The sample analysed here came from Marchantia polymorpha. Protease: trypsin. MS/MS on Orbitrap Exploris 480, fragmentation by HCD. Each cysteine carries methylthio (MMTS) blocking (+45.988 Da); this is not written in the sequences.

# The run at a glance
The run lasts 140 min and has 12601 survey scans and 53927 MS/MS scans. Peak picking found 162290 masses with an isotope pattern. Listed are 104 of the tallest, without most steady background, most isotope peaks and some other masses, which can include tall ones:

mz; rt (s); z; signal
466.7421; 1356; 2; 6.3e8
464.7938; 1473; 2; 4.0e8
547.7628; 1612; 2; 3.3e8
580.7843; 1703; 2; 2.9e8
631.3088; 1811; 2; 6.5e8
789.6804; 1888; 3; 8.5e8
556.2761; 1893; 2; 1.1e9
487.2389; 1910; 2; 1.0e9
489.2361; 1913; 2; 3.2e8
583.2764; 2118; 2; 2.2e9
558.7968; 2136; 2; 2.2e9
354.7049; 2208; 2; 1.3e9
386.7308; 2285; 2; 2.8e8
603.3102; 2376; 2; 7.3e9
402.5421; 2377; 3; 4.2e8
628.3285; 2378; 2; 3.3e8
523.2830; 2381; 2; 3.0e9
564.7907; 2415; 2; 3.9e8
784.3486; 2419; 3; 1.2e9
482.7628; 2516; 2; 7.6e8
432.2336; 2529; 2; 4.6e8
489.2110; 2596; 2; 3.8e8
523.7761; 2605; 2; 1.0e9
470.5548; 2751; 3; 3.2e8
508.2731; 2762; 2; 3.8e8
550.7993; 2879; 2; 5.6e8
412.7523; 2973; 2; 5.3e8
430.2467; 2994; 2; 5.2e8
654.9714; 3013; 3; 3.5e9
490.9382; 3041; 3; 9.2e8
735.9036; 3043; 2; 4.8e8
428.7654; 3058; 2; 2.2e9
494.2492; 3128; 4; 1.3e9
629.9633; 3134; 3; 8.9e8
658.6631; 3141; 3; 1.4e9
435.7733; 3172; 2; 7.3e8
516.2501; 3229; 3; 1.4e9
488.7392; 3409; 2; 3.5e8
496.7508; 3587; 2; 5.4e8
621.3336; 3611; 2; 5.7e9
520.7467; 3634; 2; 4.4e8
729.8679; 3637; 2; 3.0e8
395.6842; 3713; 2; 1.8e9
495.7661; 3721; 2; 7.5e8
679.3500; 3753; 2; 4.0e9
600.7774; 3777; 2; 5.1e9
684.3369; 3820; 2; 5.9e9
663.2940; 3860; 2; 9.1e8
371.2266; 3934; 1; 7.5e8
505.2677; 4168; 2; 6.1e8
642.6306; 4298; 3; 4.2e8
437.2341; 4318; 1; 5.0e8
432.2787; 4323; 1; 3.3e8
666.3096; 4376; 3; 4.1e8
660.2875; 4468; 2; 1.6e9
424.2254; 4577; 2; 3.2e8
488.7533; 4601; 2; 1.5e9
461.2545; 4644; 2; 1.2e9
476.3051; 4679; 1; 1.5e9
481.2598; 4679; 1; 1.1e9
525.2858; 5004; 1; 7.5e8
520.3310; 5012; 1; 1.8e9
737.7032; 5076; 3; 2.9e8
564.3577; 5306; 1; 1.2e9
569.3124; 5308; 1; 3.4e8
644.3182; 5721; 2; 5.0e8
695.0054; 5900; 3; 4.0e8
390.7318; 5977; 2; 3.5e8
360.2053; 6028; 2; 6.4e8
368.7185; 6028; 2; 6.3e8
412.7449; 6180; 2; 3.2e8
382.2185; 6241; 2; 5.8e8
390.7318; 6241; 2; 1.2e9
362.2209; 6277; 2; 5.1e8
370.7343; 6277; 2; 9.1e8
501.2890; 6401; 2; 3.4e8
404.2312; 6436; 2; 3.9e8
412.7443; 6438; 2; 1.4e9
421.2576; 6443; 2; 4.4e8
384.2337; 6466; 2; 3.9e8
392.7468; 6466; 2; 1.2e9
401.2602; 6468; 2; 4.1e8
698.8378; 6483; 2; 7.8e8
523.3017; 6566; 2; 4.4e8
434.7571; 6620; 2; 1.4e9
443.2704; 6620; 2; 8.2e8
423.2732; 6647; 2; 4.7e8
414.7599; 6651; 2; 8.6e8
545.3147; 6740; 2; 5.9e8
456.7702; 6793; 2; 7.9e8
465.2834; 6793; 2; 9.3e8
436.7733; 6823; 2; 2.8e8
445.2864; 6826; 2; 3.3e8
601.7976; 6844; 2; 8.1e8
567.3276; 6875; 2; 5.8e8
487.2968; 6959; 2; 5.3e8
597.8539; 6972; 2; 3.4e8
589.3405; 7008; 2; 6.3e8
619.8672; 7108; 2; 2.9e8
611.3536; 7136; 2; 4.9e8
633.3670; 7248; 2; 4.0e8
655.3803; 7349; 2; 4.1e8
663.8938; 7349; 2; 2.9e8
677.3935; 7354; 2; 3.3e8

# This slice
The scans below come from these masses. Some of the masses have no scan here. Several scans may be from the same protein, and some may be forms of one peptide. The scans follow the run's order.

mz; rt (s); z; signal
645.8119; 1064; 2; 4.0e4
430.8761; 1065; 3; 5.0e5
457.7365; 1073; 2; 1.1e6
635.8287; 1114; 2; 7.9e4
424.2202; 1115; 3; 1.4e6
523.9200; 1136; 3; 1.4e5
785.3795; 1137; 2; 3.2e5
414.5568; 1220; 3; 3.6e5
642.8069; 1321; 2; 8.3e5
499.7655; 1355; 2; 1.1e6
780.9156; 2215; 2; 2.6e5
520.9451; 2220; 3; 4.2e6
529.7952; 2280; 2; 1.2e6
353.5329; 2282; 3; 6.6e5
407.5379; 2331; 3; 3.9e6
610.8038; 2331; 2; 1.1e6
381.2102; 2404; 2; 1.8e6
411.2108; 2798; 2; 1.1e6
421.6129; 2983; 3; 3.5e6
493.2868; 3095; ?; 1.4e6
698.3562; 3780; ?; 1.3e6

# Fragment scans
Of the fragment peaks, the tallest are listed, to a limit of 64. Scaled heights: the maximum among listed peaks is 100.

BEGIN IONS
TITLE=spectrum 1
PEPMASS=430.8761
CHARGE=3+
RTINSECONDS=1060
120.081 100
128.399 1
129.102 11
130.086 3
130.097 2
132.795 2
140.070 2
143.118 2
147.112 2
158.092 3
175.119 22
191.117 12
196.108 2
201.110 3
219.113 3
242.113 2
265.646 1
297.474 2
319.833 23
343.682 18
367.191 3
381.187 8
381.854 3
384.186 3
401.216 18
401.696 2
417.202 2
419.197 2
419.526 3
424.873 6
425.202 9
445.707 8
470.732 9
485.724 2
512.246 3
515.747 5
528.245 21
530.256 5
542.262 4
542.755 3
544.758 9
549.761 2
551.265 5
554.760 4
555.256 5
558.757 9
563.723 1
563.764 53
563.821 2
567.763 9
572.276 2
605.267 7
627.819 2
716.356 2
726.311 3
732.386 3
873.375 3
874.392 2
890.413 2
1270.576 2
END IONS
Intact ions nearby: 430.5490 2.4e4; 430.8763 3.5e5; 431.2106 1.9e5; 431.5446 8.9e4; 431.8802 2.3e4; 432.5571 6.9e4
Peak identities: y1+ 175.119 | y3+ 401.216 | y3++ 201.110 | y4+ 530.256 | y5++ 343.682 | y7+++ 319.833 | y9++ 572.276 | y9+++ 381.854 | b2+ 219.113 | b5+ 605.267 | b6++ 381.187 | b7+ 890.413 | b7++ 445.707 | b9++ 558.757 | y1-NH3+ 158.092 | y3-NH3+ 384.186 | y4-H2O+ 512.246 | y7-NH3++ 470.732 | y8-NH3++ 528.245 | y9-NH3++ 563.764 | b7-NH3+ 873.375 | b8-NH3++ 485.724 | a2+ 191.117 | precursor-H2O+++ 424.873 | precursor-NH3+++ 425.202 | F immonium 120.081
Call: FADRDREPER
Conf.: 0.90

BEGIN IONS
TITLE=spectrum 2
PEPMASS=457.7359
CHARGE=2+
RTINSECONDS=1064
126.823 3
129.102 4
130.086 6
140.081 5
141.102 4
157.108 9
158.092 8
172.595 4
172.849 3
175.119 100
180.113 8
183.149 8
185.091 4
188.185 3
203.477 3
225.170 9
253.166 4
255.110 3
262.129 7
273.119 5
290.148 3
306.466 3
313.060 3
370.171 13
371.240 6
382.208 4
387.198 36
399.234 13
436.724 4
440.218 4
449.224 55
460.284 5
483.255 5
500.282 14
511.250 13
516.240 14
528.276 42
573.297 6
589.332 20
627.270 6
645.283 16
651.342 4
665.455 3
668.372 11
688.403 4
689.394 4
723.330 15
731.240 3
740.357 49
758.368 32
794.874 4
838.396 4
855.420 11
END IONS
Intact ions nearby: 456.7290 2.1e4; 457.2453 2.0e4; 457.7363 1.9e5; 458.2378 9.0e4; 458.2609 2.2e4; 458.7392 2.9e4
Peak identities: y1+ 175.119 | y2+ 290.148 | y3+ 387.198 | y4+ 516.240 | y5+ 645.283 | y6+ 758.368 | b3+ 399.234 | b4+ 528.276 | b6+ 740.357 | y1-H2O+ 157.108 | y1-NH3+ 158.092 | y2-NH3+ 273.119 | y3-NH3+ 370.171 | y5-H2O+ 627.270 | b2-NH3+ 253.166 | b3-NH3+ 382.208 | b4-NH3+ 511.250 | b6-NH3+ 723.330 | a3+ 371.240 | a4+ 500.282 | precursor-NH3++ 449.224
Call: RLEEPDR
Conf.: 0.99

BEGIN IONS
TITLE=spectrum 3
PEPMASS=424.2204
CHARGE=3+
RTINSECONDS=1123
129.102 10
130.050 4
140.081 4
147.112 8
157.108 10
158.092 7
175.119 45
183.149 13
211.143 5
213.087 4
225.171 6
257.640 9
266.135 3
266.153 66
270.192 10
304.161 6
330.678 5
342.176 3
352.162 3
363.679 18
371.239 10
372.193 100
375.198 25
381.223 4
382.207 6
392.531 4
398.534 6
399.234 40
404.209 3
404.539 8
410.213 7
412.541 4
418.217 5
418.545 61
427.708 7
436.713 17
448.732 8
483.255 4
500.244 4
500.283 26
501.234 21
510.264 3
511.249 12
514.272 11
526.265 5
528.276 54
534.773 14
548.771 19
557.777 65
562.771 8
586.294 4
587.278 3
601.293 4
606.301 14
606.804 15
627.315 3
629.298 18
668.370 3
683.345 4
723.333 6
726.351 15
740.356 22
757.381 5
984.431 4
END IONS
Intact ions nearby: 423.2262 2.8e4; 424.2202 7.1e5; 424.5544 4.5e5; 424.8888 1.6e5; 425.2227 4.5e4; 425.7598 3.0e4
Against scan 2, this peptide measures about 356.18 Da heavier. Shared peaks include scan 2's b3+, b4+, b6+ and y1+.
Peak identities: y1+ 175.119 | y2+ 304.161 | y3+ 375.198 | y4++ 266.153 | y6++ 372.193 | y7++ 436.713 | y8++ 501.234 | y9++ 557.777 | b2+ 270.192 | b3+ 399.234 | b4+ 528.276 | b6+ 740.356 | b7++ 448.732 | b9++ 548.771 | y1-H2O+ 157.108 | y1-NH3+ 158.092 | y4-NH3+ 514.272 | y4-NH3++ 257.640 | y5-NH3+ 629.298 | y6-NH3+ 726.351 | y6-NH3++ 363.679 | y7-H2O++ 427.708 | y8-NH3+ 984.431 | b3-H2O+ 381.223 | b3-NH3+ 382.207 | b4-H2O+ 510.264 | b4-NH3+ 511.249 | b6-NH3+ 723.333 | a3+ 371.239 | a4+ 500.283 | precursor-H2O+++ 418.217 | precursor-NH3+++ 418.545 | int(PD) 213.087
Call: RLEEPDRAER
Conf.: 0.99

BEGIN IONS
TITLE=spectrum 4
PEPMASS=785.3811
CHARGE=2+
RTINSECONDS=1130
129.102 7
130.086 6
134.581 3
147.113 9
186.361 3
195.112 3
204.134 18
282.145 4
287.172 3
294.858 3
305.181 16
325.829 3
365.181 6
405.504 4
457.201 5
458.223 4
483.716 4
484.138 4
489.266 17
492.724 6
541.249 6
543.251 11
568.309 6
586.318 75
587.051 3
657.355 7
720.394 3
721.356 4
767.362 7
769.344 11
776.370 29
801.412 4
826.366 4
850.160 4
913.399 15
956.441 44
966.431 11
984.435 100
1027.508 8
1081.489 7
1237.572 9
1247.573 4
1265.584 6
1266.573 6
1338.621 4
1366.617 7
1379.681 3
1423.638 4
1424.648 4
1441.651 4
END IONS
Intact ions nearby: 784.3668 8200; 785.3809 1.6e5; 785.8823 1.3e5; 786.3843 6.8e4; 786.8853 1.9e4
Peak identities: y1+ 147.113 | y2+ 204.134 | y3+ 305.181 | y5+ 489.266 | y6+ 586.318 | y7+ 657.355 | y9+ 801.412 | y11+ 1027.508 | b4+ 543.251 | b6+ 769.344 | b7+ 826.366 | b8+ 913.399 | b8++ 457.201 | b9+ 984.435 | b9++ 492.724 | b10+ 1081.489 | b10++ 541.249 | b12+ 1265.584 | b13+ 1366.617 | b14+ 1423.638 | y1-H2O+ 129.102 | y1-NH3+ 130.086 | y3-H2O+ 287.172 | y6-H2O+ 568.309 | b9-H2O+ 966.431 | b9-H2O++ 483.716 | b12-H2O+ 1247.573 | a9+ 956.441 | a12+ 1237.572 | a13+ 1338.621 | precursor-H2O++ 776.370 | int(PP) 195.112 | int(PPS) 282.145 | b14+ 13C 1424.648
Call: EREQPEGSAPPSTGK
Conf.: 0.99

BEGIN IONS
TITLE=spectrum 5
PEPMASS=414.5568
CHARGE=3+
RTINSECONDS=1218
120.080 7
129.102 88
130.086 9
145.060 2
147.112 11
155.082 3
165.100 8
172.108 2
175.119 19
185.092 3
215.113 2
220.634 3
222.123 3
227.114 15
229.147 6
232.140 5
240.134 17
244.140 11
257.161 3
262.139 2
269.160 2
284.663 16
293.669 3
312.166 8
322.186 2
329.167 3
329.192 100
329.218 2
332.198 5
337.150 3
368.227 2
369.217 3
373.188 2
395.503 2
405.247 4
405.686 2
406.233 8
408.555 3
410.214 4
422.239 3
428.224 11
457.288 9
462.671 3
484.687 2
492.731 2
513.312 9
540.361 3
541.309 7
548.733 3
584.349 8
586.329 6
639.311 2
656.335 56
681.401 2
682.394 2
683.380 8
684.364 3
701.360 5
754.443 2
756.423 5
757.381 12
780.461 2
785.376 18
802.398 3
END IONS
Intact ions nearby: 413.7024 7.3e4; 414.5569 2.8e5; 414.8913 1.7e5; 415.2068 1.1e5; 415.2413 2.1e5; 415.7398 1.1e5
Peak identities: y1+ 175.119 | y2+ 232.140 | y3+ 329.192 | y3++ 165.100 | y4+ 457.288 | y4++ 229.147 | y5+ 586.329 | y5++ 293.669 | y6+ 701.360 | b2+ 244.140 | b4+ 428.224 | b5+ 541.309 | b6+ 656.335 | b7+ 785.376 | y2-NH3+ 215.113 | y3-NH3+ 312.166 | y4-NH3++ 220.634 | y5-H2O++ 284.663 | b2-NH3+ 227.114 | b4-H2O+ 410.214 | b6-NH3+ 639.311 | a5+ 513.312 | a7+ 757.381 | precursor-H2O+++ 408.555 | int(PG) 155.082 | int(PS) 185.092
Call: SRPSLDEKPGR
Conf.: 0.99

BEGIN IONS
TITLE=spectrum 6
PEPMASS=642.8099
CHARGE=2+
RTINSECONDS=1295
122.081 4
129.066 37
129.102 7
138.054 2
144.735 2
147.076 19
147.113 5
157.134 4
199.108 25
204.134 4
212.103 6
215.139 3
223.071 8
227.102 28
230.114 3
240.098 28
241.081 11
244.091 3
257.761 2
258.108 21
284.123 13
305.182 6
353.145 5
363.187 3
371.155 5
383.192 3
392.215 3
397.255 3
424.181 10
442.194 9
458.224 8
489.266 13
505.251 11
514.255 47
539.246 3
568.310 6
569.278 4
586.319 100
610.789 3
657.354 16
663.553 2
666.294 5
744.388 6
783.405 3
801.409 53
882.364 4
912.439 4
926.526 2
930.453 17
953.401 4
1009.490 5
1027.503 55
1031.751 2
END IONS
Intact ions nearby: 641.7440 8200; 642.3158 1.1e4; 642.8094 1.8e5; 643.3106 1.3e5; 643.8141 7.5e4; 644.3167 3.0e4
Compared with scan 4, the neutral mass is about 285.14 Da lighter. The peaks in common include scan 4's y1+, y2+, y3+, y5+, y6+, y7+, y9+ and y11+. Moved by the same mass: scan 4's b4+ to 258.108 (b2+ here).
Peak identities: y1+ 147.113 | y2+ 204.134 | y3+ 305.182 | y4+ 392.215 | y5+ 489.266 | y6+ 586.319 | y7+ 657.354 | y8+ 744.388 | y9+ 801.409 | y10+ 930.453 | y11+ 1027.503 | y11++ 514.255 | b2+ 258.108 | y1-H2O+ 129.102 | y6-H2O+ 568.310 | y9-H2O+ 783.405 | y10-H2O+ 912.439 | y11-H2O+ 1009.490 | y11-H2O++ 505.251 | y12-H2O++ 569.278 | b2-H2O+ 240.098 | b2-NH3+ 241.081 | a2+ 230.114 | int(PE-CO) 199.108 | int(PE) 227.102 | int(PEG) 284.123 | int(PEGS) 371.155 | int(PPST) 383.192 | int(PEGSA) 442.194 | int(PEGSAP) 539.246
Call: EQPEGSAPPSTGK
Conf.: 0.90

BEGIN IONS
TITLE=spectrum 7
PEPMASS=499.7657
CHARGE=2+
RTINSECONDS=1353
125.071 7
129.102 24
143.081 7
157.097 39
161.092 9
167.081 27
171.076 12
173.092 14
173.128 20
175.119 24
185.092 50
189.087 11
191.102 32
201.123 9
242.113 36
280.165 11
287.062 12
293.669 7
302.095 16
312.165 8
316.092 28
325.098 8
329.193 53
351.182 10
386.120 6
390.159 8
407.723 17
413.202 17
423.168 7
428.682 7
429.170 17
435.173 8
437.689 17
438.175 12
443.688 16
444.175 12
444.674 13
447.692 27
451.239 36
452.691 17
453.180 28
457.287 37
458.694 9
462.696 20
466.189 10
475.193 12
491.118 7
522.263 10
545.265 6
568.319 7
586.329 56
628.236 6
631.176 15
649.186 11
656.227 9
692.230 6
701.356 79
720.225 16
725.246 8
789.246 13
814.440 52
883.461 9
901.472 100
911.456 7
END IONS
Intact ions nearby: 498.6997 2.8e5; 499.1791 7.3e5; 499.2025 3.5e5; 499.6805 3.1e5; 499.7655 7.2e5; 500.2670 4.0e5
Against scan 5, this peptide measures about 243.13 Da lighter. Shared peaks include scan 5's y1+, y3+, y4+, y5+, y5++ and y6+. Moved by the same mass: that scan's b4+ to 185.092 (b2+ here), b6+ to 413.202 (b4+ here).
Peak identities: y1+ 175.119 | y3+ 329.193 | y4+ 457.287 | y5+ 586.329 | y5++ 293.669 | y6+ 701.356 | y6++ 351.182 | y7+ 814.440 | y7++ 407.723 | y8+ 901.472 | y8++ 451.239 | b2+ 185.092 | b4+ 413.202 | y3-NH3+ 312.165 | y5-H2O+ 568.319 | y8-H2O+ 883.461 | b2-H2O+ 167.081 | b3-H2O+ 280.165 | a2+ 157.097 | int(SL-CO) 173.128 | int(SL) 201.123
Call: PSLDEKPGR
Conf.: 0.99

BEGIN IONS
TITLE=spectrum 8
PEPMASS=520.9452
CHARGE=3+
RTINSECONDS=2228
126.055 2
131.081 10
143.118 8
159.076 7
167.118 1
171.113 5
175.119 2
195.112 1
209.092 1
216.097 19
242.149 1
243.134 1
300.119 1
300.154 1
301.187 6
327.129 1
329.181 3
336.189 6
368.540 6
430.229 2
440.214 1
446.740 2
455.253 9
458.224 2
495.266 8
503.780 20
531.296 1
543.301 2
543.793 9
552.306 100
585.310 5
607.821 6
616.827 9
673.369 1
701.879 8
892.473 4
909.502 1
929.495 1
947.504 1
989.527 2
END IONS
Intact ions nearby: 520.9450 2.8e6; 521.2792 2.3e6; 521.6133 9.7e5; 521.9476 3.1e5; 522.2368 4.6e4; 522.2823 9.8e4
Peak identities: y1+ 175.119 | y7+ 585.310 | y10+ 909.502 | y10++ 455.253 | y11++ 503.780 | y12++ 552.306 | y13++ 616.827 | y14++ 673.369 | y15++ 701.879 | b2+ 159.076 | b3+ 216.097 | b4+ 329.181 | b5+ 458.224 | y10-NH3+ 892.473 | y10-NH3++ 446.740 | y11-NH3+ 989.527 | y11-NH3++ 495.266 | y12-NH3++ 543.793 | y13-H2O++ 607.821 | b5-H2O+ 440.214 | a2+ 131.081 | a4+ 301.187 | a5+ 430.229 | int(GL-CO) 143.118 | int(PP-CO) 167.118 | int(GL) 171.113 | int(PP) 195.112 | int(AGL) 242.149 | int(LE) 243.134 | int(GLE) 300.154
Call: SAGLEPPPARPGAAGGR
Conf.: 0.99

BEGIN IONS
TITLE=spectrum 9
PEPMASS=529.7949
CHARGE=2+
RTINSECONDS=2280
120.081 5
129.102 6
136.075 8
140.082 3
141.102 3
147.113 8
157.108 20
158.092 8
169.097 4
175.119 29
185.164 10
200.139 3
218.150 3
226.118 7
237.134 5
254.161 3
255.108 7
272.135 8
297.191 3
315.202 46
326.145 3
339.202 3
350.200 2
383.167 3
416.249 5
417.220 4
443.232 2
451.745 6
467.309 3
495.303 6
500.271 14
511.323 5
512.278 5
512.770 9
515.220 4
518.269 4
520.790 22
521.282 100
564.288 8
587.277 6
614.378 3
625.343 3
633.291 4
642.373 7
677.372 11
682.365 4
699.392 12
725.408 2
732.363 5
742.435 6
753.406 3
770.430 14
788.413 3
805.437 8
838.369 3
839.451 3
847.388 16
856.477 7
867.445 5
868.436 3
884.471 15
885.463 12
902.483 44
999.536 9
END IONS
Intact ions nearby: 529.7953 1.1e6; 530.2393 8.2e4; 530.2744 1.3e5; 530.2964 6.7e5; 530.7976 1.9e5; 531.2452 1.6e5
Peak identities: y1+ 175.119 | y4+ 417.220 | y5+ 564.288 | y6+ 677.372 | y7+ 805.437 | y8+ 902.483 | y8++ 451.745 | b2+ 254.161 | b4+ 495.303 | b5+ 642.373 | b6+ 699.392 | b6++ 350.200 | b7+ 770.430 | b8+ 884.471 | y1-H2O+ 157.108 | y1-NH3+ 158.092 | y2-NH3+ 272.135 | y8-NH3+ 885.463 | y8-NH3++ 443.232 | b2-NH3+ 237.134 | b5-NH3+ 625.343 | b6-NH3+ 682.365 | b7-NH3+ 753.406 | b8-NH3+ 867.445 | a4+ 467.309 | a5+ 614.378 | a7+ 742.435 | a8+ 856.477 | precursor-H2O++ 520.790 | precursor-NH3++ 521.282 | int(PQ) 226.118 | int(PQL) 339.202 | F immonium 120.081
Call: RPQLFGANR
Conf.: 0.99

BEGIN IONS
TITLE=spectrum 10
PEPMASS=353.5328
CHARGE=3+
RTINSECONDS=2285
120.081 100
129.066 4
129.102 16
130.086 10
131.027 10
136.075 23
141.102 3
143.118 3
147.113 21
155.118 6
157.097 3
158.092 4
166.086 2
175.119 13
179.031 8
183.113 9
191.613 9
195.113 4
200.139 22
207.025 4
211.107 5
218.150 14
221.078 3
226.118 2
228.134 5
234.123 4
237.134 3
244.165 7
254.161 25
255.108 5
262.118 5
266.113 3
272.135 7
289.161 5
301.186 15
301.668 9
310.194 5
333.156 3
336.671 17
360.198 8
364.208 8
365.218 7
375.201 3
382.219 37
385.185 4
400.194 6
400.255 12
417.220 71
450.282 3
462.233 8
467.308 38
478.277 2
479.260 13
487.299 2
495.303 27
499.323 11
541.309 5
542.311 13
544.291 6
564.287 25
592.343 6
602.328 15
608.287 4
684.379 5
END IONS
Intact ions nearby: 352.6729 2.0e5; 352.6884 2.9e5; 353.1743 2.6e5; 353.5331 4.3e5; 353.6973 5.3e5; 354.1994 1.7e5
Same neutral mass as scan 9, in a different charge state and at about the same time. The peaks in common include scan 9's b2+, b4+, y1+, y4+ and y5+.
Peak identities: y1+ 175.119 | y2+ 289.161 | y3+ 360.198 | y4+ 417.220 | y5+ 564.287 | b2+ 254.161 | b3+ 382.219 | b3++ 191.613 | b4+ 495.303 | y1-NH3+ 158.092 | y2-NH3+ 272.135 | y4-NH3+ 400.194 | b2-NH3+ 237.134 | b3-H2O+ 364.208 | b4-NH3+ 478.277 | a4+ 467.308 | int(GA) 129.066 | int(PQ) 226.118 | F immonium 120.081
Call: RPQLFGANR
Conf.: 0.99

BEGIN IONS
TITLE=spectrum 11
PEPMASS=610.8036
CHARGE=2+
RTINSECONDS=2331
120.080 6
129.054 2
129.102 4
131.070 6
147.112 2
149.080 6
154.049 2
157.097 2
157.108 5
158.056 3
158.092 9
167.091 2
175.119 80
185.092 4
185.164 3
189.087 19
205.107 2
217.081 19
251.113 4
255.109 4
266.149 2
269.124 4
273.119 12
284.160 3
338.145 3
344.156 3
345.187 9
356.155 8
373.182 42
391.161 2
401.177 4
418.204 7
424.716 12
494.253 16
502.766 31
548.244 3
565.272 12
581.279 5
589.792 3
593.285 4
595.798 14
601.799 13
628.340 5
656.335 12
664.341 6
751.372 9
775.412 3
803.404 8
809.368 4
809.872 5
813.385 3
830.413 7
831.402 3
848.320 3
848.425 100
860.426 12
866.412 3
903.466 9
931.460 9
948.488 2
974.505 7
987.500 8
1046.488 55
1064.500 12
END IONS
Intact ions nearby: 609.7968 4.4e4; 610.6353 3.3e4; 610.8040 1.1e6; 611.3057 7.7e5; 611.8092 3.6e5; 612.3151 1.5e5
Peak identities: y1+ 175.119 | y4+ 418.204 | y5+ 565.272 | y6+ 664.341 | y7+ 751.372 | y8+ 848.425 | y8++ 424.716 | y9++ 502.766 | b2+ 217.081 | b3+ 373.182 | b6+ 656.335 | b7+ 803.404 | b8+ 860.426 | b9+ 931.460 | b10+ 1046.488 | y1-H2O+ 157.108 | y1-NH3+ 158.092 | y2-NH3+ 273.119 | y3-NH3+ 344.156 | y4-NH3+ 401.177 | y5-NH3+ 548.244 | y8-H2O+ 830.413 | y8-NH3+ 831.402 | y9-NH3+ 987.500 | y9-NH3++ 494.253 | b3-NH3+ 356.155 | a2+ 189.087 | a3+ 345.187 | a6+ 628.340 | a7+ 775.412 | a9+ 903.466 | precursor-H2O++ 601.799 | int(PS-CO) 157.097 | int(PS) 185.092 | int(PSV-H2O) 266.149 | int(PSV) 284.160 | int(FGAD) 391.161 | F immonium 120.080
Call: SERPSVFGADR
Conf.: 0.99

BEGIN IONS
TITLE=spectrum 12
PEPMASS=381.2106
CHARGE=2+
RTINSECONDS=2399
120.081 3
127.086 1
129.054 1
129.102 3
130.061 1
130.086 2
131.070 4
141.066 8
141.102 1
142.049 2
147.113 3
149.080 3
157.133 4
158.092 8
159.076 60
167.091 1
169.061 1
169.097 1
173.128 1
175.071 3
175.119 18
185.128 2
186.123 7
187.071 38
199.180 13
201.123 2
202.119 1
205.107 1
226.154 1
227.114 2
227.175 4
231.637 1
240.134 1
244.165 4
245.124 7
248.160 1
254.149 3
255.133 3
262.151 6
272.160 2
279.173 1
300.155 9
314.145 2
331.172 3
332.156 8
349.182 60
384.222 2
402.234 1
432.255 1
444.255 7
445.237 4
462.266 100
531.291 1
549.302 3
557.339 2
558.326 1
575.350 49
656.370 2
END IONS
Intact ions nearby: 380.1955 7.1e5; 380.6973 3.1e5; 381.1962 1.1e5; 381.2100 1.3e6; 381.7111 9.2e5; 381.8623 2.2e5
Peak identities: y1+ 175.119 | y2+ 262.151 | y3+ 349.182 | y4+ 462.266 | y4++ 231.637 | y5+ 575.350 | b2+ 187.071 | b3+ 300.155 | y1-NH3+ 158.092 | y2-NH3+ 245.124 | y3-H2O+ 331.172 | y3-NH3+ 332.156 | y4-H2O+ 444.255 | y4-NH3+ 445.237 | y5-H2O+ 557.339 | y5-NH3+ 558.326 | y5-H2O++ 279.173 | b2-H2O+ 169.061 | a2+ 159.076 | a3+ 272.160 | int(AL-CO) 157.133 | int(LS-CO) 173.128 | int(SS) 175.071 | int(AL) 185.128 | int(LL-CO) 199.180 | int(LS) 201.123 | int(LL) 227.175
Call: DALLSSR
Conf.: 0.99

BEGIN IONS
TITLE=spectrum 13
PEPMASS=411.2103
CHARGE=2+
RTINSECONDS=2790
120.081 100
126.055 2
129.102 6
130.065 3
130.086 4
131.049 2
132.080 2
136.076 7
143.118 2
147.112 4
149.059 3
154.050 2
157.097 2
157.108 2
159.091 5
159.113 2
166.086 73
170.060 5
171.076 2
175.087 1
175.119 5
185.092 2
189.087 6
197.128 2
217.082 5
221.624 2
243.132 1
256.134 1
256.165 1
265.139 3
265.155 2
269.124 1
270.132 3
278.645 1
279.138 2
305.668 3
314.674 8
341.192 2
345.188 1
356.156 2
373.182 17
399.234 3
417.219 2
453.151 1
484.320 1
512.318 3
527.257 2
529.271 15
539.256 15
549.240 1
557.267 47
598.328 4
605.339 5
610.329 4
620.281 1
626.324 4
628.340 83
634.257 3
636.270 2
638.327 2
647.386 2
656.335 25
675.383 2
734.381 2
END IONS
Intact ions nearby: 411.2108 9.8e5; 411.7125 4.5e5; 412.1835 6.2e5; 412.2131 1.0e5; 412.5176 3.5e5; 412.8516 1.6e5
Against scan 11, this peptide measures about 399.19 Da lighter. Recurring here: that scan's b2+, b3+ and b6+. Shifted by that mass: that scan's y5+ to 166.086 (y1+ here), y6+ to 265.155 (y2+ here).
Peak identities: y1+ 166.086 | y2+ 265.155 | y5+ 605.339 | y6+ 734.381 | b2+ 217.082 | b3+ 373.182 | b5+ 557.267 | b5++ 279.138 | b6+ 656.335 | b3-NH3+ 356.156 | b5-H2O+ 539.256 | b5-H2O++ 270.132 | b6-H2O+ 638.327 | a2+ 189.087 | a3+ 345.188 | a5+ 529.271 | a6+ 628.340 | int(PS-CO) 157.097 | int(PS) 185.092 | int(RPS) 341.192 | F immonium 120.081
Call: SERPSVF
Conf.: 0.95

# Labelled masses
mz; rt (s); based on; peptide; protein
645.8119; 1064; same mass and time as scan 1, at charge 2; FADRDREPER; Eukaryotic translation initiation factor 3 subunit A (A0AAF6B5K3)
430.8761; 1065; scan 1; FADRDREPER; Eukaryotic translation initiation factor 3 subunit A (A0AAF6B5K3)
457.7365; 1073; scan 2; RLEEPDR; Eukaryotic translation initiation factor 3 subunit A (A0AAF6B5K3)
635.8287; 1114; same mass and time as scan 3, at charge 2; RLEEPDRAER; Eukaryotic translation initiation factor 3 subunit A (A0AAF6B5K3)
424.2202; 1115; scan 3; RLEEPDRAER; Eukaryotic translation initiation factor 3 subunit A (A0AAF6B5K3)
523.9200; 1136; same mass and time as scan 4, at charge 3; EREQPEGSAPPSTGK; Eukaryotic translation initiation factor 3 subunit A (A0AAF6B5K3)
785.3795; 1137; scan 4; EREQPEGSAPPSTGK; Eukaryotic translation initiation factor 3 subunit A (A0AAF6B5K3)
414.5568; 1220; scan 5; SRPSLDEKPGR; Eukaryotic translation initiation factor 3 subunit A (A0AAF6B5K3)
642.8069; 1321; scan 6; EQPEGSAPPSTGK; Eukaryotic translation initiation factor 3 subunit A (A0AAF6B5K3)
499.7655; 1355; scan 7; PSLDEKPGR; Eukaryotic translation initiation factor 3 subunit A (A0AAF6B5K3)
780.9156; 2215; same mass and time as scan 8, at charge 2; SAGLEPPPARPGAAGGR; Eukaryotic translation initiation factor 3 subunit A (A0AAF6B5K3)
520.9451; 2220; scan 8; SAGLEPPPARPGAAGGR; Eukaryotic translation initiation factor 3 subunit A (A0AAF6B5K3)
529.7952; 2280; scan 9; RPQLFGANR; Eukaryotic translation initiation factor 3 subunit A (A0AAF6B5K3)
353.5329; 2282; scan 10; RPQLFGANR; Eukaryotic translation initiation factor 3 subunit A (A0AAF6B5K3)
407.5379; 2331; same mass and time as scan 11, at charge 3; SERPSVFGADR; Eukaryotic translation initiation factor 3 subunit A (A0AAF6B5K3)
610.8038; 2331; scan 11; SERPSVFGADR; Eukaryotic translation initiation factor 3 subunit A (A0AAF6B5K3)
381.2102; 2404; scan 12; DALLSSR; Eukaryotic translation initiation factor 3 subunit A (A0AAF6B5K3)
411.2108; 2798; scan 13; SERPSVF; Eukaryotic translation initiation factor 3 subunit A (A0AAF6B5K3)
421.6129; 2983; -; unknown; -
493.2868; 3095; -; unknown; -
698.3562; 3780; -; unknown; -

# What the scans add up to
- Scans 1, 2, 3, 4, 5, 6, 7, 8, 9, 10, 11, 12 and 13: 12 peptides of Eukaryotic translation initiation factor 3 subunit A (Mp_4g02610, A0AAF6B5K3). These scans cover residues 859-874, 883-892, 916-924, 944-958, 984-1000, 1005-1014 and 1053-1063 of its 1094 residues.